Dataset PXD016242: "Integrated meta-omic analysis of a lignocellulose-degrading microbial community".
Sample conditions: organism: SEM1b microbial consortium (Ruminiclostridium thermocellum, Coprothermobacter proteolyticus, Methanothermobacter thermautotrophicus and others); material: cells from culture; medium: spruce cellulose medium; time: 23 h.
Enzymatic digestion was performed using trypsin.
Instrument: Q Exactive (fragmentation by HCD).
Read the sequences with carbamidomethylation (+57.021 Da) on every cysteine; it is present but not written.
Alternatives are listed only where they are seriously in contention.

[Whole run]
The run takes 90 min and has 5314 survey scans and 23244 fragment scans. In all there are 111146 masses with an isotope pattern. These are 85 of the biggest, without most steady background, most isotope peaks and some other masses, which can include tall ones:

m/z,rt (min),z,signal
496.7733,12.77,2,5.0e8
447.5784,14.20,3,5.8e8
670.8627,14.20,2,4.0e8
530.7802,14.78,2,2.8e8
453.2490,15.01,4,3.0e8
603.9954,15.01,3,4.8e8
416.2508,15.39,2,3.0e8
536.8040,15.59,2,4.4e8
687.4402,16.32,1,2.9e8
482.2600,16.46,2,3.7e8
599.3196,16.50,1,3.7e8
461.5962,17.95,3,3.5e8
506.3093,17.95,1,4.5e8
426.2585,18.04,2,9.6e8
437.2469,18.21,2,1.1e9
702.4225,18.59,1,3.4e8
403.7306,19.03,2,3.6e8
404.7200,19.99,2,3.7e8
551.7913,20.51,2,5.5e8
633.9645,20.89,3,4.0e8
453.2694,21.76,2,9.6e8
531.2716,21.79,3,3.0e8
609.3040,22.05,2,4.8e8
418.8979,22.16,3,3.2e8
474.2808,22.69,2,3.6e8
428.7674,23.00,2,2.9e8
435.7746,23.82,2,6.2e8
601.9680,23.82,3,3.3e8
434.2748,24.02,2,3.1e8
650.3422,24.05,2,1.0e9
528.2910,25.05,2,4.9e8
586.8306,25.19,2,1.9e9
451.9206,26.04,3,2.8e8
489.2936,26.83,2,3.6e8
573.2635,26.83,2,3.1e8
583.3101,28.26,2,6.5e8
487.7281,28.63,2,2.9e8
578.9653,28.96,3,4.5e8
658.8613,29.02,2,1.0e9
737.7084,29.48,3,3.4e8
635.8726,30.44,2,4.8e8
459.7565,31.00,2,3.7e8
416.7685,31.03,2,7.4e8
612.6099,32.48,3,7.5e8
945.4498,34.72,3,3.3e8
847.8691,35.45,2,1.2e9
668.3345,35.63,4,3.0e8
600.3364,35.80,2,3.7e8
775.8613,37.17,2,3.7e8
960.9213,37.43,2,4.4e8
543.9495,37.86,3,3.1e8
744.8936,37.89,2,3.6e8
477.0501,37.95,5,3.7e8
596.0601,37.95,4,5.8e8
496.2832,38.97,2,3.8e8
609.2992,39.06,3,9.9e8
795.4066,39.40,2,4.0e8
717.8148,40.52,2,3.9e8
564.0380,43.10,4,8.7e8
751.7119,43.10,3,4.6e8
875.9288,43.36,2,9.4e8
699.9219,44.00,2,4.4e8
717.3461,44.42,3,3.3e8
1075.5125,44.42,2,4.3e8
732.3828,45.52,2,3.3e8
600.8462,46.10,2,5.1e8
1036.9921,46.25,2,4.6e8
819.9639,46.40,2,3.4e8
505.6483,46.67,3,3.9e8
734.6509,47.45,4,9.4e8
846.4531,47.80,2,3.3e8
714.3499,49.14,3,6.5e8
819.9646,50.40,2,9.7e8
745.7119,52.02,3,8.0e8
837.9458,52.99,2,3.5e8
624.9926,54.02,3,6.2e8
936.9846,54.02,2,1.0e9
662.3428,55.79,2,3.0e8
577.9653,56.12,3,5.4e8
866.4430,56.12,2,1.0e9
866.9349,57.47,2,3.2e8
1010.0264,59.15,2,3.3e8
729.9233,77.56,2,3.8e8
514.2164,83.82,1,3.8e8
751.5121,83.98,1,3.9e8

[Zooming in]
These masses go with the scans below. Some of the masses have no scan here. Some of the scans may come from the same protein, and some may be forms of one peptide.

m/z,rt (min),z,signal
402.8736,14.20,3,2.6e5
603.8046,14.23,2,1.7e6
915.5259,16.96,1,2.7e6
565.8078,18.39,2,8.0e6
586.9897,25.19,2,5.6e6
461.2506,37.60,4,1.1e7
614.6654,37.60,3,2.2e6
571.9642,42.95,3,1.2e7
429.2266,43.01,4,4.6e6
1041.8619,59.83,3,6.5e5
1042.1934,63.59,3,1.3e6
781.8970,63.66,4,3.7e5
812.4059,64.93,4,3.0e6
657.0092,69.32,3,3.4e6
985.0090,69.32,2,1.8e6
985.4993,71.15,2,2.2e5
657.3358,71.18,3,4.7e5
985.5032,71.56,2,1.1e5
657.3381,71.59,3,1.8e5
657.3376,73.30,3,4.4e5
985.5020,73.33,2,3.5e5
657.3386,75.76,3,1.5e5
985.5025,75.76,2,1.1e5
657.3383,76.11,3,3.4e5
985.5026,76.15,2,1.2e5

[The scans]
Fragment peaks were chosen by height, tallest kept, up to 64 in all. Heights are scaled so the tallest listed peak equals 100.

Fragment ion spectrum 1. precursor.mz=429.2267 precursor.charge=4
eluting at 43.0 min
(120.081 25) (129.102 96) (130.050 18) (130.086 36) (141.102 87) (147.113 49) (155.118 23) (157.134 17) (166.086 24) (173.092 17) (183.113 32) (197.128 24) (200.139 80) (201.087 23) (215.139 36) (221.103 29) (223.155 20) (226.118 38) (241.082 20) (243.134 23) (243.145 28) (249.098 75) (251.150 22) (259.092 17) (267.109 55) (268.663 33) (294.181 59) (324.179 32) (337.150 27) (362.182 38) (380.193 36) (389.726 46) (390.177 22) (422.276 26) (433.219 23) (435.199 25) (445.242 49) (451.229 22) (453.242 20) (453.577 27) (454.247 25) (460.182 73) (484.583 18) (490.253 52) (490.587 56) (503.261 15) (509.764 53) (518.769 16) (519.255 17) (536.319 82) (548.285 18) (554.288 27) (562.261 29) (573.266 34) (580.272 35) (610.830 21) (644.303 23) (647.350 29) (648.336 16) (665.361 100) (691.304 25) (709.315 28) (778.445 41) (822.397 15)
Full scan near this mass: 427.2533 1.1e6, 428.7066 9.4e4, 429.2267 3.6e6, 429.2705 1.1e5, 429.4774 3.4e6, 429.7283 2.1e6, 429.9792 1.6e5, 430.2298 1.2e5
What it could be:
  NLEHLAEELENKFK	99%
Interpreted peaks:
(120.081 25)(imm F) (129.102 96)(y1-H2O) (130.050 18)(unknown) (130.086 36)(y1-NH3) (141.102 87)(unknown) (147.113 49)(y1) (155.118 23)(unknown) (157.134 17)(unknown) (166.086 24)(unknown) (173.092 17)(unknown) (183.113 32)(unknown) (197.128 24)(unknown) (200.139 80)(a2) (201.087 23)(unknown) (215.139 36)(unknown) (221.103 29)(unknown) (223.155 20)(unknown) (226.118 38)(unknown) (241.082 20)(unknown) (243.134 23)(unknown) (243.145 28)(unknown) (249.098 75)(unknown) (251.150 22)(unknown) (259.092 17)(unknown) (267.109 55)(unknown) (268.663 33)(y4(2+)) (294.181 59)(y2) (324.179 32)(y5-H2O(2+)) (337.150 27)(unknown) (362.182 38)(internal-LEH-H2O) (380.193 36)(internal-LEH) (389.726 46)(y6(2+)) (390.177 22)(unknown) (422.276 26)(y3) (433.219 23)(unknown) (435.199 25)(unknown) (445.242 49)(y7-H2O(2+)) (451.229 22)(internal-EHLA) (453.242 20)(y11(3+)) (453.577 27)(y11(3+) isotope) (454.247 25)(y7(2+)) (460.182 73)(unknown) (484.583 18)(unknown) (490.253 52)(unknown) (490.587 56)(unknown) (503.261 15)(unknown) (509.764 53)(y8-H2O(2+)) (518.769 16)(y8(2+)) (519.255 17)(internal-ENKF) (536.319 82)(y4) (548.285 18)(unknown) (554.288 27)(y9(2+)) (562.261 29)(unknown) (573.266 34)(unknown) (580.272 35)(unknown) (610.830 21)(y10(2+)) (644.303 23)(unknown) (647.350 29)(y5-H2O) (648.336 16)(y5-NH3) (665.361 100)(y5) (691.304 25)(unknown) (709.315 28)(unknown) (778.445 41)(y6) (822.397 15)(unknown)

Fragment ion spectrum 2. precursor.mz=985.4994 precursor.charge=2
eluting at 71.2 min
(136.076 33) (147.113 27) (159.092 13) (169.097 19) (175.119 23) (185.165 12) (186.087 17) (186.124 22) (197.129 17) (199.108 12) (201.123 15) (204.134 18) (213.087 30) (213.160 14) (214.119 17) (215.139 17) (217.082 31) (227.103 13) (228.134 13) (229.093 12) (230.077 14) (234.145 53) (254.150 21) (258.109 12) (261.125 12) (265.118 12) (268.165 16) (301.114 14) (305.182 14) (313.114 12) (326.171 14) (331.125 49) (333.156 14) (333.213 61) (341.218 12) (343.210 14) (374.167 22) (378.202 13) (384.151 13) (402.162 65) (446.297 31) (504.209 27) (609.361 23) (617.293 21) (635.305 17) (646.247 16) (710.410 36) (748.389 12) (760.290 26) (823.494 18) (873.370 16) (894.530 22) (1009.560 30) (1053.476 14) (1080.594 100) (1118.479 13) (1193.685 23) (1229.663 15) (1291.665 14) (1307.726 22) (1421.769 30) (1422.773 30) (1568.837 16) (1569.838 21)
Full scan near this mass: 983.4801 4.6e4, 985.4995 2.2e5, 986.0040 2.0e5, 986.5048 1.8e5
What it could be:
  TDNAFNNIAN[+0.9840]AITYIVSK	99%
Interpreted peaks:
(136.076 33)(imm Y) (147.113 27)(y1) (159.092 13)(unknown) (169.097 19)(unknown) (175.119 23)(unknown) (185.165 12)(internal-IV-CO) (186.087 17)(internal-NA) (186.124 22)(unknown) (197.129 17)(internal-IT-H2O) (199.108 12)(unknown) (201.123 15)(unknown) (204.134 18)(unknown) (213.087 30)(unknown) (213.160 14)(internal-IV) (214.119 17)(unknown) (215.139 17)(internal-IT) (217.082 31)(b2) (227.103 13)(unknown) (228.134 13)(internal-NI) (229.093 12)(internal-NN) (230.077 14)(internal-DN) (234.145 53)(y2) (254.150 21)(unknown) (258.109 12)(internal-AN[+0.9840]A) (261.125 12)(unknown) (265.118 12)(internal-TY) (268.165 16)(unknown) (301.114 14)(internal-DNA) (305.182 14)(unknown) (313.114 12)(b3-H2O) (326.171 14)(unknown) (331.125 49)(b3) (333.156 14)(internal-NAF) (333.213 61)(y3) (341.218 12)(unknown) (343.210 14)(unknown) (374.167 22)(a4) (378.202 13)(internal-ITY) (384.151 13)(b4-H2O) (402.162 65)(b4) (446.297 31)(y4) (504.209 27)(unknown) (609.361 23)(y5) (617.293 21)(unknown) (635.305 17)(unknown) (646.247 16)(b6-NH3) (710.410 36)(y6) (748.389 12)(unknown) (760.290 26)(b7-NH3) (823.494 18)(y7) (873.370 16)(b8-NH3) (894.530 22)(y8) (1009.560 30)(y9) (1053.476 14)(unknown) (1080.594 100)(y10) (1118.479 13)(unknown) (1193.685 23)(y11) (1229.663 15)(unknown) (1291.665 14)(unknown) (1307.726 22)(y12) (1421.769 30)(y13) (1422.773 30)(y13 isotope) (1568.837 16)(y14) (1569.838 21)(y14 isotope)

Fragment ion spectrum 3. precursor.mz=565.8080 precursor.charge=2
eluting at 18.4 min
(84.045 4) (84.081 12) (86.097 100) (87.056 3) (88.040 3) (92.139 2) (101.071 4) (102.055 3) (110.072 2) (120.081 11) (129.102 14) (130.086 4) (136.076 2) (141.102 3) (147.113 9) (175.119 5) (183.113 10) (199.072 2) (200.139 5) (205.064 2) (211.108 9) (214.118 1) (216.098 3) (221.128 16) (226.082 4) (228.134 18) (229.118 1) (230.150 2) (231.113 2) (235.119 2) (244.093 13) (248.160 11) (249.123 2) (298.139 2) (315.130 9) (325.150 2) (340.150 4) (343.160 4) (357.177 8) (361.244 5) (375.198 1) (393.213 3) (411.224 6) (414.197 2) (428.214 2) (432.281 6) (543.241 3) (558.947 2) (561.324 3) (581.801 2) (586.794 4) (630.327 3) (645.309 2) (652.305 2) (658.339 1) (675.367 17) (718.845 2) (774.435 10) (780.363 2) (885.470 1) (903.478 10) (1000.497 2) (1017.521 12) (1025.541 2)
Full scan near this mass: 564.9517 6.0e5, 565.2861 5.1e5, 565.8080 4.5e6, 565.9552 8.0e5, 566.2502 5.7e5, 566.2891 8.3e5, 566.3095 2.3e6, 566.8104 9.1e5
What it could be:
  INEVNQ[+0.9840]AITK	98%
Interpreted peaks:
(84.045 4)(imm E-H2O) (84.081 12)(imm K-NH3) (86.097 100)(imm L/I) (87.056 3)(imm N) (88.040 3)(unknown) (92.139 2)(unknown) (101.071 4)(unknown) (102.055 3)(imm E) (110.072 2)(unknown) (120.081 11)(unknown) (129.102 14)(y1-H2O) (130.086 4)(y1-NH3) (136.076 2)(unknown) (141.102 3)(unknown) (147.113 9)(y1) (175.119 5)(unknown) (183.113 10)(unknown) (199.072 2)(unknown) (200.139 5)(a2) (205.064 2)(unknown) (211.108 9)(b2-NH3) (214.118 1)(internal-VN) (216.098 3)(internal-NE-CO) (221.128 16)(unknown) (226.082 4)(internal-NE-H2O) (228.134 18)(b2) (229.118 1)(internal-EV) (230.150 2)(y2-H2O) (231.113 2)(unknown) (235.119 2)(unknown) (244.093 13)(internal-NE) (248.160 11)(y2) (249.123 2)(unknown) (298.139 2)(unknown) (315.130 9)(internal-NQ[+0.9840]A) (325.150 2)(internal-NEV-H2O) (340.150 4)(b3-NH3) (343.160 4)(internal-NEV) (357.177 8)(b3) (361.244 5)(y3) (375.198 1)(unknown) (393.213 3)(unknown) (411.224 6)(unknown) (414.197 2)(internal-VNQ[+0.9840]A) (428.214 2)(internal-NQ[+0.9840]AI) (432.281 6)(y4) (543.241 3)(unknown) (558.947 2)(unknown) (561.324 3)(y5) (581.801 2)(unknown) (586.794 4)(unknown) (630.327 3)(unknown) (645.309 2)(unknown) (652.305 2)(unknown) (658.339 1)(y6-NH3) (675.367 17)(y6) (718.845 2)(unknown) (774.435 10)(y7) (780.363 2)(unknown) (885.470 1)(y8-H2O) (903.478 10)(y8) (1000.497 2)(y9-NH3) (1017.521 12)(y9) (1025.541 2)(unknown)

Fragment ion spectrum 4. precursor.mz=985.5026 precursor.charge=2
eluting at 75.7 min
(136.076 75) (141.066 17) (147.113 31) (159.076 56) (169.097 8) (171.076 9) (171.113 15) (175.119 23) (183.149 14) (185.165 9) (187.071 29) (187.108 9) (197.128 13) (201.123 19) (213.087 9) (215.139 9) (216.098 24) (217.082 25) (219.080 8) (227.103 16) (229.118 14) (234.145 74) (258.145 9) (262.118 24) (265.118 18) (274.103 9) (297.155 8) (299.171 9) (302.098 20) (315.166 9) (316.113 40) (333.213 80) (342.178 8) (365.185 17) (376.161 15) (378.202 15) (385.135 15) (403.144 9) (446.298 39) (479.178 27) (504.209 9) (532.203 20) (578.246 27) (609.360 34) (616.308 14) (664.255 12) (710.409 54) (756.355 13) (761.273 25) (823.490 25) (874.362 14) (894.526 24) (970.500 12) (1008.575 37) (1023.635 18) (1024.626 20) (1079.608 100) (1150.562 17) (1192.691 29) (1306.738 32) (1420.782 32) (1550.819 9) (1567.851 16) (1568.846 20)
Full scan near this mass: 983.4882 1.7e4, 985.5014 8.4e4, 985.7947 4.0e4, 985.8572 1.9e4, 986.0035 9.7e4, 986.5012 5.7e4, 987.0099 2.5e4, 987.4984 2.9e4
Same precursor as scan 2, but 5 min later. A modification may sit on another residue here, which would move the fragments between the two sites. Shared peaks include scan 2's y1, y2, y3, y4, y5, y6, y7 and y8.
What it could be:
  TDN[+0.9840]AFNNIANAITYIVSK	98%
Interpreted peaks:
(136.076 75)(imm Y) (141.066 17)(unknown) (147.113 31)(y1) (159.076 56)(internal-N[+0.9840]A-CO) (169.097 8)(internal-VS-H2O) (171.076 9)(unknown) (171.113 15)(unknown) (175.119 23)(unknown) (183.149 14)(unknown) (185.165 9)(unknown) (187.071 29)(internal-N[+0.9840]A) (187.108 9)(internal-VS) (197.128 13)(internal-IT-H2O) (201.123 19)(unknown) (213.087 9)(unknown) (215.139 9)(internal-IT) (216.098 24)(unknown) (217.082 25)(b2) (219.080 8)(unknown) (227.103 16)(unknown) (229.118 14)(unknown) (234.145 74)(y2) (258.145 9)(unknown) (262.118 24)(internal-FN) (265.118 18)(internal-TY) (274.103 9)(unknown) (297.155 8)(unknown) (299.171 9)(internal-NIA) (302.098 20)(internal-DN[+0.9840]A) (315.166 9)(unknown) (316.113 40)(unknown) (333.213 80)(y3) (342.178 8)(internal-NNI) (365.185 17)(unknown) (376.161 15)(internal-FNN) (378.202 15)(internal-ITY) (385.135 15)(b4-H2O) (403.144 9)(b4) (446.298 39)(y4) (479.178 27)(unknown) (504.209 9)(unknown) (532.203 20)(b5-H2O) (578.246 27)(unknown) (609.360 34)(y5) (616.308 14)(unknown) (664.255 12)(b6) (710.409 54)(y6) (756.355 13)(unknown) (761.273 25)(b7-NH3) (823.490 25)(y7) (874.362 14)(b8-NH3) (894.526 24)(y8) (970.500 12)(unknown) (1008.575 37)(y9) (1023.635 18)(unknown) (1024.626 20)(unknown) (1079.608 100)(y10) (1150.562 17)(unknown) (1192.691 29)(y11) (1306.738 32)(y12) (1420.782 32)(y13) (1550.819 9)(y14-NH3) (1567.851 16)(y14) (1568.846 20)(y14 isotope)

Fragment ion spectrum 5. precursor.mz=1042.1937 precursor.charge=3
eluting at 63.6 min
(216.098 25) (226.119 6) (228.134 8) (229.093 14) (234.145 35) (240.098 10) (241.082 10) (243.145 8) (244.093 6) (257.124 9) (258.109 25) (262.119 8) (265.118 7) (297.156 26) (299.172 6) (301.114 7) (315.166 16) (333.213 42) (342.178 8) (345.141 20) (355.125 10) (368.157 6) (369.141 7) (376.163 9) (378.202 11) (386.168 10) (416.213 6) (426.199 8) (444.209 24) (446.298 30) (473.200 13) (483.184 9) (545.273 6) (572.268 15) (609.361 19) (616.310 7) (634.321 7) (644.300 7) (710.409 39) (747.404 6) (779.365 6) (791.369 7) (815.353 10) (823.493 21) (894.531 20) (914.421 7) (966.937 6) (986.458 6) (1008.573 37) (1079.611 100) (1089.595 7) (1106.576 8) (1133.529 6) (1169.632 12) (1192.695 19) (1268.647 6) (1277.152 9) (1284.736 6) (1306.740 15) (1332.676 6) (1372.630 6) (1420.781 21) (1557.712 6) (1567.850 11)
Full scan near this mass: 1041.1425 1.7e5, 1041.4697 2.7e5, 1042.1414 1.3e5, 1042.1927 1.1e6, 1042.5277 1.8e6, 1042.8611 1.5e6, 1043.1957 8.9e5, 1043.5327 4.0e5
Compared with scan 4, the neutral mass is about 1154.57 Da heavier. Shared peaks include that scan's y7, y8, y9, y10, y11, y12, y13 and y14. Moved by the same mass: that scan's b4 to 1557.712 (b15 here).
What it could be:
  VSQEQN[+0.9840]GAVNKTDNAFNNIANAITYIVSK	95%
Interpreted peaks:
(216.098 25)(internal-SQ) (226.119 6)(unknown) (228.134 8)(internal-NI) (229.093 14)(internal-NN) (234.145 35)(y2) (240.098 10)(internal-QE-H2O) (241.082 10)(unknown) (243.145 8)(internal-NK) (244.093 6)(internal-QN[+0.9840]) (257.124 9)(internal-ANA) (258.109 25)(internal-QE) (262.119 8)(internal-FN) (265.118 7)(internal-TY) (297.156 26)(b3-H2O) (299.172 6)(internal-NIA) (301.114 7)(internal-QN[+0.9840]G) (315.166 16)(b3) (333.213 42)(y3) (342.178 8)(internal-NNI) (345.141 20)(internal-SQE) (355.125 10)(unknown) (368.157 6)(internal-QEQ-H2O) (369.141 7)(unknown) (376.163 9)(internal-FNN) (378.202 11)(internal-ITY) (386.168 10)(internal-QEQ) (416.213 6)(a4) (426.199 8)(b4-H2O) (444.209 24)(b4) (446.298 30)(y4) (473.200 13)(internal-SQEQ) (483.184 9)(unknown) (545.273 6)(unknown) (572.268 15)(b5) (609.361 19)(y5) (616.310 7)(unknown) (634.321 7)(unknown) (644.300 7)(unknown) (710.409 39)(y6) (747.404 6)(unknown) (779.365 6)(b15(2+)) (791.369 7)(unknown) (815.353 10)(b8) (823.493 21)(y7) (894.531 20)(y8) (914.421 7)(b9) (966.937 6)(b18(2+)) (986.458 6)(unknown) (1008.573 37)(y9) (1079.611 100)(y10) (1089.595 7)(unknown) (1106.576 8)(unknown) (1133.529 6)(unknown) (1169.632 12)(unknown) (1192.695 19)(y11) (1268.647 6)(y24-NH3(2+)) (1277.152 9)(y24(2+)) (1284.736 6)(unknown) (1306.740 15)(y12) (1332.676 6)(y25-NH3(2+)) (1372.630 6)(b13) (1420.781 21)(y13) (1557.712 6)(b15) (1567.850 11)(y14)

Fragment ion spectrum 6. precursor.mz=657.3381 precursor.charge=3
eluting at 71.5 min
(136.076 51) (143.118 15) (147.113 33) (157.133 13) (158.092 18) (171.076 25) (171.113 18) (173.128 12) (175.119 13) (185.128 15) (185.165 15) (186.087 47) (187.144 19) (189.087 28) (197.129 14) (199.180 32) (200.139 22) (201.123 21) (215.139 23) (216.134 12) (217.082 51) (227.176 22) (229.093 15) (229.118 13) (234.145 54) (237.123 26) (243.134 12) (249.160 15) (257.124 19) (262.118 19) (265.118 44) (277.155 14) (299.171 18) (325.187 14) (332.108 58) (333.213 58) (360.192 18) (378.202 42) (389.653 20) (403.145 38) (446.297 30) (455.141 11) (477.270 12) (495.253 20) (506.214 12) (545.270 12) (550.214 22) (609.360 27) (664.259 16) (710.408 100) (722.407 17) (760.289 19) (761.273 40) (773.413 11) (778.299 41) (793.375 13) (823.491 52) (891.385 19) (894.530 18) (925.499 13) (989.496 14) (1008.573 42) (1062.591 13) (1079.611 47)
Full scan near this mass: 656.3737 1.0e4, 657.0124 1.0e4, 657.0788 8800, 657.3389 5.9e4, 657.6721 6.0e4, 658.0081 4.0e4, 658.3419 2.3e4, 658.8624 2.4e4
Same neutral mass as scan 4, in a different charge state, but 4 min earlier. Shared peaks include scan 4's y3, y4, y5, y6, y7, y8, y9 and y10.
What it could be:
  TDN[+0.9840]AFNNIANAITYIVSK	99%
Interpreted peaks:
(136.076 51)(imm Y) (143.118 15)(unknown) (147.113 33)(y1) (157.133 13)(internal-IA-CO) (158.092 18)(internal-AN-CO) (171.076 25)(unknown) (171.113 18)(unknown) (173.128 12)(unknown) (175.119 13)(unknown) (185.128 15)(internal-IA) (185.165 15)(unknown) (186.087 47)(internal-AN) (187.144 19)(unknown) (189.087 28)(a2) (197.129 14)(unknown) (199.180 32)(unknown) (200.139 22)(unknown) (201.123 21)(unknown) (215.139 23)(y4-NH3(2+)) (216.134 12)(y2-H2O) (217.082 51)(b2) (227.176 22)(unknown) (229.093 15)(internal-NN) (229.118 13)(unknown) (234.145 54)(y2) (237.123 26)(internal-TY-CO) (243.134 12)(unknown) (249.160 15)(internal-YI-CO) (257.124 19)(internal-ANA) (262.118 19)(internal-FN) (265.118 44)(internal-TY) (277.155 14)(internal-YI) (299.171 18)(internal-NIA) (325.187 14)(unknown) (332.108 58)(b3) (333.213 58)(y3) (360.192 18)(internal-ITY-H2O) (378.202 42)(internal-ITY) (389.653 20)(unknown) (403.145 38)(b4) (446.297 30)(y4) (455.141 11)(unknown) (477.270 12)(internal-TYIV) (495.253 20)(unknown) (506.214 12)(unknown) (545.270 12)(unknown) (550.214 22)(b5) (609.360 27)(y5) (664.259 16)(b6) (710.408 100)(y6) (722.407 17)(unknown) (760.289 19)(b7-H2O) (761.273 40)(b7-NH3) (773.413 11)(unknown) (778.299 41)(b7) (793.375 13)(unknown) (823.491 52)(y7) (891.385 19)(b8) (894.530 18)(y8) (925.499 13)(unknown) (989.496 14)(unknown) (1008.573 42)(y9) (1062.591 13)(y10-NH3) (1079.611 47)(y10)

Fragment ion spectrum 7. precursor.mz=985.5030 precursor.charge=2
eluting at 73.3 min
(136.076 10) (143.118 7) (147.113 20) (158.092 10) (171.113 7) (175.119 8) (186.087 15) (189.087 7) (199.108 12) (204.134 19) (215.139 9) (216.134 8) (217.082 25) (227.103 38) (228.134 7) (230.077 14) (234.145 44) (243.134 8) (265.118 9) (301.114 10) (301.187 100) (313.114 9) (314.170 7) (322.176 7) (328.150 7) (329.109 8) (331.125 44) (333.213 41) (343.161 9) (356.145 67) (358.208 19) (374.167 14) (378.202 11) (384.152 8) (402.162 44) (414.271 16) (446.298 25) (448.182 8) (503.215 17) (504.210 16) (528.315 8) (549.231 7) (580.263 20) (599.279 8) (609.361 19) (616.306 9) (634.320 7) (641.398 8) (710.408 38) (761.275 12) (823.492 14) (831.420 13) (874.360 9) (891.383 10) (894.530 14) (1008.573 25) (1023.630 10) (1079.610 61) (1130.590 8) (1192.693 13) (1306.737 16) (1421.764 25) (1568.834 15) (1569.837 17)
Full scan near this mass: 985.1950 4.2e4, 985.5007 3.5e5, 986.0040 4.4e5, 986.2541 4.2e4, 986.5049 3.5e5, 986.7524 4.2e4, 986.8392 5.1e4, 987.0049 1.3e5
The same precursor as scan 4, but 2 min earlier. A modification may sit on another residue here, which would move the fragments between the two sites. The peaks in common include scan 4's y5, y6, y7, y8, y9, y10, y11 and y12.
What it could be:
  TDNAFN[+0.9840]NIANAITYIVSK	99%
Interpreted peaks:
(136.076 10)(imm Y) (143.118 7)(unknown) (147.113 20)(y1) (158.092 10)(internal-NA-CO) (171.113 7)(unknown) (175.119 8)(unknown) (186.087 15)(internal-NA) (189.087 7)(a2) (199.108 12)(unknown) (204.134 19)(unknown) (215.139 9)(internal-IT) (216.134 8)(y2-H2O) (217.082 25)(b2) (227.103 38)(unknown) (228.134 7)(internal-NI) (230.077 14)(internal-DN) (234.145 44)(y2) (243.134 8)(unknown) (265.118 9)(internal-TY) (301.114 10)(internal-DNA) (301.187 100)(unknown) (313.114 9)(b3-H2O) (314.170 7)(unknown) (322.176 7)(unknown) (328.150 7)(unknown) (329.109 8)(unknown) (331.125 44)(b3) (333.213 41)(y3) (343.161 9)(internal-N[+0.9840]NI) (356.145 67)(unknown) (358.208 19)(unknown) (374.167 14)(a4) (378.202 11)(internal-ITY) (384.152 8)(b4-H2O) (402.162 44)(b4) (414.271 16)(unknown) (446.298 25)(y4) (448.182 8)(internal-DNAF) (503.215 17)(unknown) (504.210 16)(unknown) (528.315 8)(unknown) (549.231 7)(b5) (580.263 20)(unknown) (599.279 8)(unknown) (609.361 19)(y5) (616.306 9)(unknown) (634.320 7)(unknown) (641.398 8)(unknown) (710.408 38)(y6) (761.275 12)(b7-NH3) (823.492 14)(y7) (831.420 13)(unknown) (874.360 9)(b8-NH3) (891.383 10)(b8) (894.530 14)(y8) (1008.573 25)(y9) (1023.630 10)(unknown) (1079.610 61)(y10) (1130.590 8)(unknown) (1192.693 13)(y11) (1306.737 16)(y12) (1421.764 25)(y13) (1568.834 15)(y14) (1569.837 17)(y14 isotope)

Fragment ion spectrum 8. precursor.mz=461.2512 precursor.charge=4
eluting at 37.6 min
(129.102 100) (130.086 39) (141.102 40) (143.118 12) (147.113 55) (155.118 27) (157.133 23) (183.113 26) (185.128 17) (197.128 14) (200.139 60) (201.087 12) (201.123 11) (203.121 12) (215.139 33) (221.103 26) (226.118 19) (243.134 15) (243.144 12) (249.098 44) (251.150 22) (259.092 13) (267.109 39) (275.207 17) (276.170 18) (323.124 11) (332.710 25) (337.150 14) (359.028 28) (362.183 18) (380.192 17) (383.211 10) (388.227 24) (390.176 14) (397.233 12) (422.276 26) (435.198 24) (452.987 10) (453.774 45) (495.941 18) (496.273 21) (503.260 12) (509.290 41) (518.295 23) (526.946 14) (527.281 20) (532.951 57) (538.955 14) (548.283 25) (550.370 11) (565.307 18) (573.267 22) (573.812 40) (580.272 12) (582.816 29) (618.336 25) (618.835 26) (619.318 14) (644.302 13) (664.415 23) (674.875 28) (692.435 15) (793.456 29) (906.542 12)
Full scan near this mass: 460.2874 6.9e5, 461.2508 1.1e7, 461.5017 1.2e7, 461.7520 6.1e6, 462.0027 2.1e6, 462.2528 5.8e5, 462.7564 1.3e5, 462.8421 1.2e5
Against scan 1, the neutral mass is about 128.10 Da heavier. Recurring here: scan 1's y1. Shifted by that mass, divided by the ion's charge: that scan's y2 to 422.276 (y3 here), y3 to 550.370 (y4 here), y4 to 664.415 (y5 here), y4(2+) to 332.710 (y5(2+) here), y5 to 793.456 (y6 here).
What it could be:
  NLEHLAEELENKFKK	99%
Interpreted peaks:
(129.102 100)(y1-H2O) (130.086 39)(y1-NH3) (141.102 40)(unknown) (143.118 12)(unknown) (147.113 55)(y1) (155.118 27)(unknown) (157.133 23)(unknown) (183.113 26)(unknown) (185.128 17)(unknown) (197.128 14)(unknown) (200.139 60)(a2) (201.087 12)(unknown) (201.123 11)(unknown) (203.121 12)(unknown) (215.139 33)(unknown) (221.103 26)(unknown) (226.118 19)(unknown) (243.134 15)(unknown) (243.144 12)(unknown) (249.098 44)(unknown) (251.150 22)(unknown) (259.092 13)(unknown) (267.109 39)(unknown) (275.207 17)(y2) (276.170 18)(unknown) (323.124 11)(unknown) (332.710 25)(y5(2+)) (337.150 14)(unknown) (359.028 28)(unknown) (362.183 18)(internal-LEH-H2O) (380.192 17)(internal-LEH) (383.211 10)(unknown) (388.227 24)(y6-H2O(2+)) (390.176 14)(unknown) (397.233 12)(y6(2+)) (422.276 26)(y3) (435.198 24)(unknown) (452.987 10)(unknown) (453.774 45)(y7(2+)) (495.941 18)(y12(3+)) (496.273 21)(y12(3+) isotope) (503.260 12)(unknown) (509.290 41)(y8-H2O(2+)) (518.295 23)(y8(2+)) (526.946 14)(unknown) (527.281 20)(unknown) (532.951 57)(unknown) (538.955 14)(y13(3+)) (548.283 25)(unknown) (550.370 11)(y4) (565.307 18)(unknown) (573.267 22)(unknown) (573.812 40)(y9-H2O(2+)) (580.272 12)(unknown) (582.816 29)(y9(2+)) (618.336 25)(y10(2+)) (618.835 26)(y10(2+) isotope) (619.318 14)(unknown) (644.302 13)(unknown) (664.415 23)(y5) (674.875 28)(y11(2+)) (692.435 15)(unknown) (793.456 29)(y6) (906.542 12)(y7)

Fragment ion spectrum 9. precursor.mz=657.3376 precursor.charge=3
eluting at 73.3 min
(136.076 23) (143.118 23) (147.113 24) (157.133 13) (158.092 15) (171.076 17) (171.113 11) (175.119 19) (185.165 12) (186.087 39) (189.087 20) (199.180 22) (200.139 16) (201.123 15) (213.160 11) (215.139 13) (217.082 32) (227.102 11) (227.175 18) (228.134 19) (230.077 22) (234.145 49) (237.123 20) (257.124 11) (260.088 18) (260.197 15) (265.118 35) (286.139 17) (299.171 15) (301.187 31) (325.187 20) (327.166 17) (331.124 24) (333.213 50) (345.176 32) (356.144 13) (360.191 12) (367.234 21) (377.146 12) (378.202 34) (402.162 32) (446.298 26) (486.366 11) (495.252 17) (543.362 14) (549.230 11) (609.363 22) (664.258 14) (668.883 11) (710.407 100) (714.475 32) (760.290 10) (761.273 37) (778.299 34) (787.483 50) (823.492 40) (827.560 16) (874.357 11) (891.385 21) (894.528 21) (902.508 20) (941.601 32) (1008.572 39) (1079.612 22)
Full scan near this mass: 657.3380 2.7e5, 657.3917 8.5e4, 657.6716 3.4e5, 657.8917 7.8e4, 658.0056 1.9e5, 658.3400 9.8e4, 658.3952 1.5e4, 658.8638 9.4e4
Same neutral mass as scan 4, in a different charge state, but 2 min earlier. A modification may sit on another residue here, which would move the fragments between the two sites. Recurring here: scan 4's y3, y4, y5, y6, y7, y8, y9 and y10.
What it could be:
  TDNAFN[+0.9840]NIANAITYIVSK	90%
  TDNAFNN[+0.9840]IANAITYIVSK	10%
Interpreted peaks, assuming the first:
(136.076 23)(imm Y) (143.118 23)(unknown) (147.113 24)(y1) (157.133 13)(unknown) (158.092 15)(internal-NA-CO) (171.076 17)(unknown) (171.113 11)(unknown) (175.119 19)(unknown) (185.165 12)(internal-IV-CO) (186.087 39)(internal-NA) (189.087 20)(a2) (199.180 22)(unknown) (200.139 16)(internal-NI-CO) (201.123 15)(unknown) (213.160 11)(internal-IV) (215.139 13)(y4-NH3(2+)) (217.082 32)(b2) (227.102 11)(unknown) (227.175 18)(unknown) (228.134 19)(internal-NI) (230.077 22)(internal-DN) (234.145 49)(y2) (237.123 20)(internal-TY-CO) (257.124 11)(internal-ANA) (260.088 18)(unknown) (260.197 15)(unknown) (265.118 35)(internal-TY) (286.139 17)(unknown) (299.171 15)(internal-NIA) (301.187 31)(unknown) (325.187 20)(unknown) (327.166 17)(unknown) (331.124 24)(b3) (333.213 50)(y3) (345.176 32)(unknown) (356.144 13)(unknown) (360.191 12)(internal-ITY-H2O) (367.234 21)(unknown) (377.146 12)(internal-FN[+0.9840]N) (378.202 34)(internal-ITY) (402.162 32)(b4) (446.298 26)(y4) (486.366 11)(unknown) (495.252 17)(unknown) (543.362 14)(unknown) (549.230 11)(b5) (609.363 22)(y5) (664.258 14)(b6) (668.883 11)(unknown) (710.407 100)(y6) (714.475 32)(unknown) (760.290 10)(b7-H2O) (761.273 37)(b7-NH3) (778.299 34)(b7) (787.483 50)(unknown) (823.492 40)(y7) (827.560 16)(unknown) (874.357 11)(b8-NH3) (891.385 21)(b8) (894.528 21)(y8) (902.508 20)(unknown) (941.601 32)(unknown) (1008.572 39)(y9) (1079.612 22)(y10)

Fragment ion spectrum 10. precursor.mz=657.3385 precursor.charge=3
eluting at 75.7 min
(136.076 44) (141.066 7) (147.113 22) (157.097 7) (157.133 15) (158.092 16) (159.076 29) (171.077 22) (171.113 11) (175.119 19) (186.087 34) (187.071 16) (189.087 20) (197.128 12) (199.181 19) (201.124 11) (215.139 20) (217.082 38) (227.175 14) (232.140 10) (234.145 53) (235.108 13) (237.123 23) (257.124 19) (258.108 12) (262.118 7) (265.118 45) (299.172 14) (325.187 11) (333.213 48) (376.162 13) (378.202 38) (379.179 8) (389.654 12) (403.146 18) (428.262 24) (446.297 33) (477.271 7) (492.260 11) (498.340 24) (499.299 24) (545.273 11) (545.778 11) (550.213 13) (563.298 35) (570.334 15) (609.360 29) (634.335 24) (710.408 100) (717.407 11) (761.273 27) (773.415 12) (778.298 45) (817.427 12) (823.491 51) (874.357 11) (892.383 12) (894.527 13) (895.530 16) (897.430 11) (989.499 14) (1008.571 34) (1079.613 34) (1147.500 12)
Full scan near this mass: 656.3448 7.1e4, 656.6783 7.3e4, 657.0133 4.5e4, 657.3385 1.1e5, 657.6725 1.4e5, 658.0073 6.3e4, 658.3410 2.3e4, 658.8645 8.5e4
The same precursor as scan 6, but 4 min later. The peaks in common include that scan's y3, y4, y5, y6, y7, y8, y9 and y10.
What it could be:
  TDN[+0.9840]AFNNIANAITYIVSK	95%
Interpreted peaks:
(136.076 44)(imm Y) (141.066 7)(unknown) (147.113 22)(y1) (157.097 7)(unknown) (157.133 15)(unknown) (158.092 16)(internal-AN-CO) (159.076 29)(internal-N[+0.9840]A-CO) (171.077 22)(unknown) (171.113 11)(unknown) (175.119 19)(unknown) (186.087 34)(internal-AN) (187.071 16)(internal-N[+0.9840]A) (189.087 20)(a2) (197.128 12)(unknown) (199.181 19)(unknown) (201.124 11)(unknown) (215.139 20)(y4-NH3(2+)) (217.082 38)(b2) (227.175 14)(unknown) (232.140 10)(unknown) (234.145 53)(y2) (235.108 13)(unknown) (237.123 23)(internal-TY-CO) (257.124 19)(internal-ANA) (258.108 12)(unknown) (262.118 7)(internal-FN) (265.118 45)(internal-TY) (299.172 14)(internal-NIA) (325.187 11)(unknown) (333.213 48)(y3) (376.162 13)(internal-FNN) (378.202 38)(internal-ITY) (379.179 8)(unknown) (389.654 12)(unknown) (403.146 18)(b4) (428.262 24)(unknown) (446.297 33)(y4) (477.271 7)(internal-TYIV) (492.260 11)(unknown) (498.340 24)(unknown) (499.299 24)(unknown) (545.273 11)(unknown) (545.778 11)(unknown) (550.213 13)(b5) (563.298 35)(unknown) (570.334 15)(unknown) (609.360 29)(y5) (634.335 24)(unknown) (710.408 100)(y6) (717.407 11)(unknown) (761.273 27)(b7-NH3) (773.415 12)(unknown) (778.298 45)(b7) (817.427 12)(unknown) (823.491 51)(y7) (874.357 11)(b8-NH3) (892.383 12)(unknown) (894.527 13)(y8) (895.530 16)(unknown) (897.430 11)(unknown) (989.499 14)(unknown) (1008.571 34)(y9) (1079.613 34)(y10) (1147.500 12)(b11)

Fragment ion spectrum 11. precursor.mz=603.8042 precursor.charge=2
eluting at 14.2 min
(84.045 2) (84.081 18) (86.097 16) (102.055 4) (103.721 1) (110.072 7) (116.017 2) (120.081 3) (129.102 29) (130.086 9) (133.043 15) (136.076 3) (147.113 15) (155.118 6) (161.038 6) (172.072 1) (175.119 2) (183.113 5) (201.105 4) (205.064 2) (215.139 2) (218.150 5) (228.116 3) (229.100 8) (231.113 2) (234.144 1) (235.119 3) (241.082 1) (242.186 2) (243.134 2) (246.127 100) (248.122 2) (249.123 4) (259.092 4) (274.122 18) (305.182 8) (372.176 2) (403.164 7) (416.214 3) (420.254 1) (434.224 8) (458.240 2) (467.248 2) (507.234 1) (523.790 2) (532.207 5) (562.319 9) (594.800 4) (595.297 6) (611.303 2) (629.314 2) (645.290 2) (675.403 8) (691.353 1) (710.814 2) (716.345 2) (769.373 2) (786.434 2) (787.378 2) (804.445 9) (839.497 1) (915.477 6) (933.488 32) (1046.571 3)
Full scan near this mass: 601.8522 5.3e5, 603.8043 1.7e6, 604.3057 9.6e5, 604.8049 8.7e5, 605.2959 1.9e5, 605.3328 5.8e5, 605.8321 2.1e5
What it could be:
  CIEEIKESAK	99%
Interpreted peaks:
(84.045 2)(imm E-H2O) (84.081 18)(imm K-NH3) (86.097 16)(imm L/I) (102.055 4)(imm E) (103.721 1)(unknown) (110.072 7)(unknown) (116.017 2)(unknown) (120.081 3)(unknown) (129.102 29)(y1-H2O) (130.086 9)(y1-NH3) (133.043 15)(a1) (136.076 3)(unknown) (147.113 15)(y1) (155.118 6)(unknown) (161.038 6)(unknown) (172.072 1)(unknown) (175.119 2)(unknown) (183.113 5)(unknown) (201.105 4)(unknown) (205.064 2)(unknown) (215.139 2)(internal-IE-CO) (218.150 5)(y2) (228.116 3)(unknown) (229.100 8)(unknown) (231.113 2)(unknown) (234.144 1)(unknown) (235.119 3)(unknown) (241.082 1)(internal-EE-H2O) (242.186 2)(internal-IK) (243.134 2)(internal-IE) (246.127 100)(a2) (248.122 2)(unknown) (249.123 4)(unknown) (259.092 4)(internal-EE) (274.122 18)(b2) (305.182 8)(y3) (372.176 2)(internal-IEE) (403.164 7)(b3) (416.214 3)(y4-H2O) (420.254 1)(unknown) (434.224 8)(y4) (458.240 2)(y8-H2O(2+)) (467.248 2)(y8(2+)) (507.234 1)(unknown) (523.790 2)(y9(2+)) (532.207 5)(b4) (562.319 9)(y5) (594.800 4)(p-H2O(2+)) (595.297 6)(p-NH3(2+)) (611.303 2)(unknown) (629.314 2)(unknown) (645.290 2)(b5) (675.403 8)(y6) (691.353 1)(unknown) (710.814 2)(unknown) (716.345 2)(unknown) (769.373 2)(unknown) (786.434 2)(y7-H2O) (787.378 2)(unknown) (804.445 9)(y7) (839.497 1)(unknown) (915.477 6)(y8-H2O) (933.488 32)(y8) (1046.571 3)(y9)

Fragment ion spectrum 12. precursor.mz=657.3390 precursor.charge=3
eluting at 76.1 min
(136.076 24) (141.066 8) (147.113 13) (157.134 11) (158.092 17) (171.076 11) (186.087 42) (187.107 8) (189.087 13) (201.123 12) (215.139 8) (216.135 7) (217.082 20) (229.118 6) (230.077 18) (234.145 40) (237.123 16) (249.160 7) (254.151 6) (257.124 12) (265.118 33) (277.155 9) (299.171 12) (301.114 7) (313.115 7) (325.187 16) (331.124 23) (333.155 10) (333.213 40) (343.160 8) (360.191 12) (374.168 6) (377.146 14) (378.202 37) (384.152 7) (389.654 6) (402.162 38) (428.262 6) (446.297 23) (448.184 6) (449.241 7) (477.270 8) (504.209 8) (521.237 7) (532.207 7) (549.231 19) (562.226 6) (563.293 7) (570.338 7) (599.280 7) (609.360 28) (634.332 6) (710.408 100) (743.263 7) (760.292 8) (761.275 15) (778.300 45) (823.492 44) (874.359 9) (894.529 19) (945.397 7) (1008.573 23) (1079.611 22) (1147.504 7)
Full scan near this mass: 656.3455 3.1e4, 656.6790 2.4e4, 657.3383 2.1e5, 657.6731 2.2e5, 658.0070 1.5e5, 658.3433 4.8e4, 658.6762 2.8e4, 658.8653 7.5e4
Same precursor as scan 10 and at about the same time. A modification may sit on another residue here, which would move the fragments between the two sites. The peaks in common include that scan's y3, y4, y5, y6, y7, y8, y9 and y10.
What it could be:
  TDNAFNN[+0.9840]IANAITYIVSK	70%
  TDNAFN[+0.9840]NIANAITYIVSK	25%
Interpreted peaks, assuming the first:
(136.076 24)(imm Y) (141.066 8)(unknown) (147.113 13)(y1) (157.134 11)(unknown) (158.092 17)(internal-NA-CO) (171.076 11)(unknown) (186.087 42)(internal-NA) (187.107 8)(internal-VS) (189.087 13)(a2) (201.123 12)(internal-N[+0.9840]I-CO) (215.139 8)(y4-NH3(2+)) (216.135 7)(y2-H2O) (217.082 20)(b2) (229.118 6)(internal-N[+0.9840]I) (230.077 18)(internal-DN) (234.145 40)(y2) (237.123 16)(internal-TY-CO) (249.160 7)(internal-YI-CO) (254.151 6)(unknown) (257.124 12)(internal-ANA) (265.118 33)(internal-TY) (277.155 9)(internal-YI) (299.171 12)(internal-IAN) (301.114 7)(internal-DNA) (313.115 7)(b3-H2O) (325.187 16)(unknown) (331.124 23)(b3) (333.155 10)(internal-NAF) (333.213 40)(y3) (343.160 8)(internal-NN[+0.9840]I) (360.191 12)(internal-ITY-H2O) (374.168 6)(a4) (377.146 14)(internal-FNN[+0.9840]) (378.202 37)(internal-ITY) (384.152 7)(b4-H2O) (389.654 6)(unknown) (402.162 38)(b4) (428.262 6)(unknown) (446.297 23)(y4) (448.184 6)(internal-DNAF) (449.241 7)(internal-AITY) (477.270 8)(internal-TYIV) (504.209 8)(unknown) (521.237 7)(a5) (532.207 7)(b5-NH3) (549.231 19)(b5) (562.226 6)(unknown) (563.293 7)(unknown) (570.338 7)(unknown) (599.280 7)(unknown) (609.360 28)(y5) (634.332 6)(unknown) (710.408 100)(y6) (743.263 7)(unknown) (760.292 8)(b7-H2O) (761.275 15)(b7-NH3) (778.300 45)(b7) (823.492 44)(y7) (874.359 9)(b8-NH3) (894.529 19)(y8) (945.397 7)(b9-NH3) (1008.573 23)(y9) (1079.611 22)(y10) (1147.504 7)(b11)

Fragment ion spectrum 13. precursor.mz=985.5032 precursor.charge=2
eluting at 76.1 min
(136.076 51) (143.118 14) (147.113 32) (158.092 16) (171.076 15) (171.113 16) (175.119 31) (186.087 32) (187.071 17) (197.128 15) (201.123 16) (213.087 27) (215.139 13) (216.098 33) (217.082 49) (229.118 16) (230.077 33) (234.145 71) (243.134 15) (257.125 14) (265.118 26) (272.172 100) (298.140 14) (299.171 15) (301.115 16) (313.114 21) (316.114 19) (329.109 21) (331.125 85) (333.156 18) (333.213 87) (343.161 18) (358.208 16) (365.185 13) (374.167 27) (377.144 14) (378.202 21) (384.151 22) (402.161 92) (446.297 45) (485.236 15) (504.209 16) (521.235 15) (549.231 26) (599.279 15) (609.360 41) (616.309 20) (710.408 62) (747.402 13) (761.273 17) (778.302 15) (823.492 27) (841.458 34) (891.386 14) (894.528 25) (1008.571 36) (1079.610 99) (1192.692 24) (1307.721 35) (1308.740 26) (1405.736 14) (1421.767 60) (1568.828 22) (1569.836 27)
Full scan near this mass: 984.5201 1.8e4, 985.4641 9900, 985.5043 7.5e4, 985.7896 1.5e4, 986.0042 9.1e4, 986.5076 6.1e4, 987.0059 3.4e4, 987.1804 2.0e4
Same precursor as scan 7, but 3 min later. A modification may sit on another residue here, which would move the fragments between the two sites. Shared peaks include that scan's y6, y7, y8, y9, y10, y11, y13 and y14.
What it could be:
  TDNAFNN[+0.9840]IANAITYIVSK	95%
Interpreted peaks:
(136.076 51)(imm Y) (143.118 14)(unknown) (147.113 32)(y1) (158.092 16)(internal-NA-CO) (171.076 15)(unknown) (171.113 16)(unknown) (175.119 31)(unknown) (186.087 32)(internal-NA) (187.071 17)(unknown) (197.128 15)(internal-IT-H2O) (201.123 16)(internal-N[+0.9840]I-CO) (213.087 27)(unknown) (215.139 13)(internal-IT) (216.098 33)(unknown) (217.082 49)(b2) (229.118 16)(internal-N[+0.9840]I) (230.077 33)(internal-DN) (234.145 71)(y2) (243.134 15)(unknown) (257.125 14)(internal-ANA) (265.118 26)(internal-TY) (272.172 100)(unknown) (298.140 14)(unknown) (299.171 15)(internal-IAN) (301.115 16)(internal-DNA) (313.114 21)(b3-H2O) (316.114 19)(unknown) (329.109 21)(unknown) (331.125 85)(b3) (333.156 18)(internal-NAF) (333.213 87)(y3) (343.161 18)(internal-NN[+0.9840]I) (358.208 16)(unknown) (365.185 13)(unknown) (374.167 27)(a4) (377.144 14)(internal-FNN[+0.9840]) (378.202 21)(internal-ITY) (384.151 22)(b4-H2O) (402.161 92)(b4) (446.297 45)(y4) (485.236 15)(unknown) (504.209 16)(unknown) (521.235 15)(a5) (549.231 26)(b5) (599.279 15)(unknown) (609.360 41)(y5) (616.309 20)(unknown) (710.408 62)(y6) (747.402 13)(unknown) (761.273 17)(b7-NH3) (778.302 15)(b7) (823.492 27)(y7) (841.458 34)(unknown) (891.386 14)(b8) (894.528 25)(y8) (1008.571 36)(y9) (1079.610 99)(y10) (1192.692 24)(y11) (1307.721 35)(y12) (1308.740 26)(unknown) (1405.736 14)(unknown) (1421.767 60)(y13) (1568.828 22)(y14) (1569.836 27)(y14 isotope)

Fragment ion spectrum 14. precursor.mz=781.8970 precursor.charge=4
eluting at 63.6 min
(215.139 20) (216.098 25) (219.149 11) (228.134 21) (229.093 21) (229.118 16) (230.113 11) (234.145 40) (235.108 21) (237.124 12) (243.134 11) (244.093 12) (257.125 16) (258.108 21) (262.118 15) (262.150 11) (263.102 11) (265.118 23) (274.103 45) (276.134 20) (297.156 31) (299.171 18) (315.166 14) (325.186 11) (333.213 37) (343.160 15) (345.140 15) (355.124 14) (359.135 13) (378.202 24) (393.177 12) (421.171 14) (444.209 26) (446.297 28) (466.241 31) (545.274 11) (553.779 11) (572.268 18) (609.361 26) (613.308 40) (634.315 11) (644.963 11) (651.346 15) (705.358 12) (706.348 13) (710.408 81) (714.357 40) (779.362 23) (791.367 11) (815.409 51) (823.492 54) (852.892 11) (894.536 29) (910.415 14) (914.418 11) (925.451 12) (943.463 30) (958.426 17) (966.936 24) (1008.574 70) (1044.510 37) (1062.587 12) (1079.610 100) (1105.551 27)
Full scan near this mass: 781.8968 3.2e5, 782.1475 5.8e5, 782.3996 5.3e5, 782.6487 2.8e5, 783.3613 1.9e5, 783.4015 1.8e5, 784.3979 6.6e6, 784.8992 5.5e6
The same neutral mass as scan 5, at another charge and at about the same time. Shared peaks include scan 5's y3, y4, y5, y6, y7, y8, y9 and y10.
What it could be:
  VSQEQN[+0.9840]GAVNKTDNAFNNIANAITYIVSK	85%
  none of these	15%
Interpreted peaks:
(215.139 20)(y4-NH3(2+)) (216.098 25)(internal-SQ) (219.149 11)(unknown) (228.134 21)(internal-NI) (229.093 21)(internal-NN) (229.118 16)(unknown) (230.113 11)(internal-QE-CO) (234.145 40)(y2) (235.108 21)(unknown) (237.124 12)(internal-TY-CO) (243.134 11)(unknown) (244.093 12)(internal-QN[+0.9840]) (257.125 16)(internal-ANA) (258.108 21)(internal-QE) (262.118 15)(internal-FN) (262.150 11)(unknown) (263.102 11)(unknown) (265.118 23)(internal-TY) (274.103 45)(unknown) (276.134 20)(unknown) (297.156 31)(b3-H2O) (299.171 18)(internal-NIA) (315.166 14)(b3) (325.186 11)(unknown) (333.213 37)(y3) (343.160 15)(internal-N[+0.9840]GAV) (345.140 15)(internal-SQE) (355.124 14)(unknown) (359.135 13)(unknown) (378.202 24)(internal-ITY) (393.177 12)(unknown) (421.171 14)(unknown) (444.209 26)(b4) (446.297 28)(y4) (466.241 31)(unknown) (545.274 11)(unknown) (553.779 11)(unknown) (572.268 18)(b5) (609.361 26)(y5) (613.308 40)(unknown) (634.315 11)(unknown) (644.963 11)(unknown) (651.346 15)(unknown) (705.358 12)(unknown) (706.348 13)(unknown) (710.408 81)(y6) (714.357 40)(unknown) (779.362 23)(b15(2+)) (791.367 11)(unknown) (815.409 51)(unknown) (823.492 54)(y7) (852.892 11)(b16(2+)) (894.536 29)(y8) (910.415 14)(unknown) (914.418 11)(b9) (925.451 12)(unknown) (943.463 30)(unknown) (958.426 17)(b18-NH3(2+)) (966.936 24)(b18(2+)) (1008.574 70)(y9) (1044.510 37)(unknown) (1062.587 12)(y10-NH3) (1079.610 100)(y10) (1105.551 27)(unknown)

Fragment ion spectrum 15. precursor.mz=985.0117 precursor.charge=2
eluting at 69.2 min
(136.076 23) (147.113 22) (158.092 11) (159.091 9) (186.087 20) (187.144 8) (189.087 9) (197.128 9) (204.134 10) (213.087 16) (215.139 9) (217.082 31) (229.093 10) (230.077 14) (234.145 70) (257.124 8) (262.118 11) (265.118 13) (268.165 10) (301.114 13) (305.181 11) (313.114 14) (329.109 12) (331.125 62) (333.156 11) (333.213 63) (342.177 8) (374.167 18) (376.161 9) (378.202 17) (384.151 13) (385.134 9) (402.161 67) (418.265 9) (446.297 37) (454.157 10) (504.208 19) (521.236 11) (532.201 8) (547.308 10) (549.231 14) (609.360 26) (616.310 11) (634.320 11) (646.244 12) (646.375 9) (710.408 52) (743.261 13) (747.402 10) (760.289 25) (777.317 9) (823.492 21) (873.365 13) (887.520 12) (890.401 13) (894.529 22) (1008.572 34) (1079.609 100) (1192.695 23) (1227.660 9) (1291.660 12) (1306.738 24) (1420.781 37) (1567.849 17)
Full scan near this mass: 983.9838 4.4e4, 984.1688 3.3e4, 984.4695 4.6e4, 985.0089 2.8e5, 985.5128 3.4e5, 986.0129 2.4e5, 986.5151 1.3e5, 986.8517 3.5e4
Relative to scan 2, the neutral mass is about 0.98 Da lighter. Recurring here: scan 2's y1, y2, y3, y4, y5, y6, y7 and y8. Moved by the same mass: that scan's y9 to 1008.572, y10 to 1079.609, y11 to 1192.695, y12 to 1306.738, y13 to 1420.781.
What it could be:
  TDNAFNNIANAITYIVSK	99%
Interpreted peaks:
(136.076 23)(imm Y) (147.113 22)(y1) (158.092 11)(internal-NA-CO) (159.091 9)(unknown) (186.087 20)(internal-NA) (187.144 8)(internal-IT-CO) (189.087 9)(a2) (197.128 9)(internal-IT-H2O) (204.134 10)(unknown) (213.087 16)(unknown) (215.139 9)(internal-IT) (217.082 31)(b2) (229.093 10)(internal-NN) (230.077 14)(internal-DN) (234.145 70)(y2) (257.124 8)(internal-ANA) (262.118 11)(internal-FN) (265.118 13)(internal-TY) (268.165 10)(unknown) (301.114 13)(internal-DNA) (305.181 11)(unknown) (313.114 14)(b3-H2O) (329.109 12)(unknown) (331.125 62)(b3) (333.156 11)(internal-NAF) (333.213 63)(y3) (342.177 8)(internal-NNI) (374.167 18)(a4) (376.161 9)(internal-FNN) (378.202 17)(internal-ITY) (384.151 13)(b4-H2O) (385.134 9)(b4-NH3) (402.161 67)(b4) (418.265 9)(unknown) (446.297 37)(y4) (454.157 10)(unknown) (504.208 19)(unknown) (521.236 11)(a5) (532.201 8)(b5-NH3) (547.308 10)(unknown) (549.231 14)(b5) (609.360 26)(y5) (616.310 11)(unknown) (634.320 11)(unknown) (646.244 12)(b6-NH3) (646.375 9)(unknown) (710.408 52)(y6) (743.261 13)(unknown) (747.402 10)(unknown) (760.289 25)(b7-NH3) (777.317 9)(b7) (823.492 21)(y7) (873.365 13)(b8-NH3) (887.520 12)(unknown) (890.401 13)(b8) (894.529 22)(y8) (1008.572 34)(y9) (1079.609 100)(y10) (1192.695 23)(y11) (1227.660 9)(unknown) (1291.660 12)(unknown) (1306.738 24)(y12) (1420.781 37)(y13) (1567.849 17)(y14)

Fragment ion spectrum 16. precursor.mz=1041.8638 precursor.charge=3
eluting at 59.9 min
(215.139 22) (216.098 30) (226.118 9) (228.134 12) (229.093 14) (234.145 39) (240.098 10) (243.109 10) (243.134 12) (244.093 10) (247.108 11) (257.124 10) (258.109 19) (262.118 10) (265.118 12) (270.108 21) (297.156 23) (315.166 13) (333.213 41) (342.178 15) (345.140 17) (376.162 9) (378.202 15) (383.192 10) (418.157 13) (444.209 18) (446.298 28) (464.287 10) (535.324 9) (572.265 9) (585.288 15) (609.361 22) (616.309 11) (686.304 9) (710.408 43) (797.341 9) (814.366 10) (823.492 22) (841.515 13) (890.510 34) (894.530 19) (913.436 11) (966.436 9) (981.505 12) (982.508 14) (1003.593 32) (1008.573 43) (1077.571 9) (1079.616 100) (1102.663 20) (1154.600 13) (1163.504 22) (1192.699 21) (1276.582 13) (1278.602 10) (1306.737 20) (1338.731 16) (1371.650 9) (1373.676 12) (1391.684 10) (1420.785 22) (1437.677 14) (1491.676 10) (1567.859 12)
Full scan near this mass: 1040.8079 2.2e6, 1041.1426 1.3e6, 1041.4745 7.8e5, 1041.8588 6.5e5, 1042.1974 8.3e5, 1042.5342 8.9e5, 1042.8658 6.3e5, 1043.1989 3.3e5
Compared with scan 14, this peptide measures about 0.99 Da lighter. The peaks in common include scan 14's y3, y4, y5, y6, y7, y8, y9 and y10. Moved by the same mass: scan 14's b9 to 913.436.
What it could be:
  VSQEQNGAVNKTDNAFNNIANAITYIVSK	99%
Interpreted peaks:
(215.139 22)(y4-NH3(2+)) (216.098 30)(internal-SQ) (226.118 9)(unknown) (228.134 12)(internal-NI) (229.093 14)(internal-NN) (234.145 39)(y2) (240.098 10)(internal-QE-H2O) (243.109 10)(internal-QN) (243.134 12)(unknown) (244.093 10)(unknown) (247.108 11)(internal-TY-H2O) (257.124 10)(internal-ANA) (258.109 19)(internal-QE) (262.118 10)(internal-FN) (265.118 12)(internal-TY) (270.108 21)(unknown) (297.156 23)(b3-H2O) (315.166 13)(b3) (333.213 41)(y3) (342.178 15)(internal-NNI) (345.140 17)(internal-SQE) (376.162 9)(internal-FNN) (378.202 15)(internal-ITY) (383.192 10)(unknown) (418.157 13)(unknown) (444.209 18)(b4) (446.298 28)(y4) (464.287 10)(unknown) (535.324 9)(unknown) (572.265 9)(b5) (585.288 15)(unknown) (609.361 22)(y5) (616.309 11)(unknown) (686.304 9)(b6) (710.408 43)(y6) (797.341 9)(b8-NH3) (814.366 10)(b8) (823.492 22)(y7) (841.515 13)(unknown) (890.510 34)(unknown) (894.530 19)(y8) (913.436 11)(b9) (966.436 9)(unknown) (981.505 12)(unknown) (982.508 14)(unknown) (1003.593 32)(unknown) (1008.573 43)(y9) (1077.571 9)(unknown) (1079.616 100)(y10) (1102.663 20)(unknown) (1154.600 13)(unknown) (1163.504 22)(unknown) (1192.699 21)(y11) (1276.582 13)(unknown) (1278.602 10)(unknown) (1306.737 20)(y12) (1338.731 16)(unknown) (1371.650 9)(b13) (1373.676 12)(unknown) (1391.684 10)(unknown) (1420.785 22)(y13) (1437.677 14)(unknown) (1491.676 10)(unknown) (1567.859 12)(y14)

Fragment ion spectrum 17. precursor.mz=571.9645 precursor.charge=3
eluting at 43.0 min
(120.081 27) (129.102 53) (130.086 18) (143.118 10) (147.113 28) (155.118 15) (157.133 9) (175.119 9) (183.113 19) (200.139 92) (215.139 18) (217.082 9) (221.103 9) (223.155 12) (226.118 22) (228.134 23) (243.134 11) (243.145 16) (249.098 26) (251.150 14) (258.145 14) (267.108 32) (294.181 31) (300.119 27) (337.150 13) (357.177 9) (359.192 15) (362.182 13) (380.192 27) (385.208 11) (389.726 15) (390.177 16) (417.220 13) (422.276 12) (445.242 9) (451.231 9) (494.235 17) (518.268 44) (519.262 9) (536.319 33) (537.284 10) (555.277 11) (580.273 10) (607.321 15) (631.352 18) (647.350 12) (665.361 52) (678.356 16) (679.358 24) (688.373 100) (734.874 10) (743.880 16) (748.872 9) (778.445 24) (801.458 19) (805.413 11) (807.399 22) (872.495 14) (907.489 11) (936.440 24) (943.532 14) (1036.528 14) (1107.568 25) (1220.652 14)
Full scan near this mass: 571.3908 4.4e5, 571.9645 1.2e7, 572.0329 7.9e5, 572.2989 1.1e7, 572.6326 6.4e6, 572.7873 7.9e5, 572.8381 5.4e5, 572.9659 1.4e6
The same neutral mass as scan 1, at another charge and at about the same time. The peaks in common include scan 1's y1, y2, y3, y4, y5, y6 and y6(2+).
What it could be:
  NLEHLAEELENKFK	99%
Interpreted peaks:
(120.081 27)(imm F) (129.102 53)(y1-H2O) (130.086 18)(y1-NH3) (143.118 10)(unknown) (147.113 28)(y1) (155.118 15)(unknown) (157.133 9)(unknown) (175.119 9)(unknown) (183.113 19)(unknown) (200.139 92)(a2) (215.139 18)(internal-LE-CO) (217.082 9)(unknown) (221.103 9)(unknown) (223.155 12)(internal-HL-CO) (226.118 22)(unknown) (228.134 23)(b2) (243.134 11)(internal-LE) (243.145 16)(internal-NK) (249.098 26)(internal-EH-H2O) (251.150 14)(internal-HL) (258.145 14)(unknown) (267.108 32)(internal-EH) (294.181 31)(y2) (300.119 27)(unknown) (337.150 13)(unknown) (357.177 9)(b3) (359.192 15)(unknown) (362.182 13)(internal-LEH-H2O) (380.192 27)(internal-LEH) (385.208 11)(unknown) (389.726 15)(y6(2+)) (390.177 16)(unknown) (417.220 13)(unknown) (422.276 12)(y3) (445.242 9)(y7-H2O(2+)) (451.231 9)(internal-EHLA) (494.235 17)(b4) (518.268 44)(unknown) (519.262 9)(unknown) (536.319 33)(y4) (537.284 10)(unknown) (555.277 11)(unknown) (580.273 10)(unknown) (607.321 15)(b5) (631.352 18)(unknown) (647.350 12)(y5-H2O) (665.361 52)(y5) (678.356 16)(b6) (679.358 24)(y11(2+)) (688.373 100)(unknown) (734.874 10)(y12-H2O(2+)) (743.880 16)(y12(2+)) (748.872 9)(unknown) (778.445 24)(y6) (801.458 19)(unknown) (805.413 11)(unknown) (807.399 22)(b7) (872.495 14)(unknown) (907.489 11)(y7) (936.440 24)(b8) (943.532 14)(unknown) (1036.528 14)(y8) (1107.568 25)(y9) (1220.652 14)(y10)

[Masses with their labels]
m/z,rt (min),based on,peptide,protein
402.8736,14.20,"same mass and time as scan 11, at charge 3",CIEEIKESAK,Methyl-accepting chemotaxis sensory transducer (A3DK72)
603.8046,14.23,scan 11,CIEEIKESAK,Methyl-accepting chemotaxis sensory transducer (A3DK72)
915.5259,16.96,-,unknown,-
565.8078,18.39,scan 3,INEVNQ[+0.9840]AITK,Methyl-accepting chemotaxis sensory transducer (A3DK72)
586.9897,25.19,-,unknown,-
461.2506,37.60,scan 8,NLEHLAEELENKFKK,Methyl-accepting chemotaxis sensory transducer (A3DK72)
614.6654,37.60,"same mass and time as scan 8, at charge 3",NLEHLAEELENKFKK,Methyl-accepting chemotaxis sensory transducer (A3DK72)
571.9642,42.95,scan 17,NLEHLAEELENKFK,Methyl-accepting chemotaxis sensory transducer (A3DK72)
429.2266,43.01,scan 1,NLEHLAEELENKFK,Methyl-accepting chemotaxis sensory transducer (A3DK72)
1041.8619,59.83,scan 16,VSQEQNGAVNKTDNAFNNIANAITYIVSK,Methyl-accepting chemotaxis sensory transducer (A3DK72)
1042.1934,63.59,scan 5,VSQEQN[+0.9840]GAVNKTDNAFNNIANAITYIVSK,Methyl-accepting chemotaxis sensory transducer (A3DK72)
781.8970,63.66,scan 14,VSQEQN[+0.9840]GAVNKTDNAFNNIANAITYIVSK,Methyl-accepting chemotaxis sensory transducer (A3DK72)
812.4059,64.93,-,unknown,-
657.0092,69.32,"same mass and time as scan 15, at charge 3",TDNAFNNIANAITYIVSK,Methyl-accepting chemotaxis sensory transducer (A3DK72)
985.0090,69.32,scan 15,TDNAFNNIANAITYIVSK,Methyl-accepting chemotaxis sensory transducer (A3DK72)
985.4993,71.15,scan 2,TDNAFNNIAN[+0.9840]AITYIVSK,Methyl-accepting chemotaxis sensory transducer (A3DK72)
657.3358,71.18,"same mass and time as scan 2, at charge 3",TDNAFNNIAN[+0.9840]AITYIVSK,Methyl-accepting chemotaxis sensory transducer (A3DK72)
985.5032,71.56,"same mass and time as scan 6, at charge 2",TDN[+0.9840]AFNNIANAITYIVSK,Methyl-accepting chemotaxis sensory transducer (A3DK72)
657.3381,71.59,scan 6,TDN[+0.9840]AFNNIANAITYIVSK,Methyl-accepting chemotaxis sensory transducer (A3DK72)
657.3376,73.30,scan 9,TDNAFN[+0.9840]NIANAITYIVSK (site uncertain),Methyl-accepting chemotaxis sensory transducer (A3DK72)
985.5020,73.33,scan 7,TDNAFN[+0.9840]NIANAITYIVSK,Methyl-accepting chemotaxis sensory transducer (A3DK72)
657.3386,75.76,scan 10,TDN[+0.9840]AFNNIANAITYIVSK,Methyl-accepting chemotaxis sensory transducer (A3DK72)
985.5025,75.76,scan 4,TDN[+0.9840]AFNNIANAITYIVSK,Methyl-accepting chemotaxis sensory transducer (A3DK72)
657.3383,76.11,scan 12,TDNAFNN[+0.9840]IANAITYIVSK (site uncertain),Methyl-accepting chemotaxis sensory transducer (A3DK72)
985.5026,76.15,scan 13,TDNAFNN[+0.9840]IANAITYIVSK,Methyl-accepting chemotaxis sensory transducer (A3DK72)

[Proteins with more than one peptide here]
- Scans 1, 2, 3, 4, 5, 6, 7, 8, 9, 10, 11, 12, 13, 14, 15, 16 and 17: 6 peptides of Methyl-accepting chemotaxis sensory transducer (Cthe_3156, A3DK72, Acetivibrio thermocellus). These scans cover residues 311-349 and 388-412 of its 416 residues.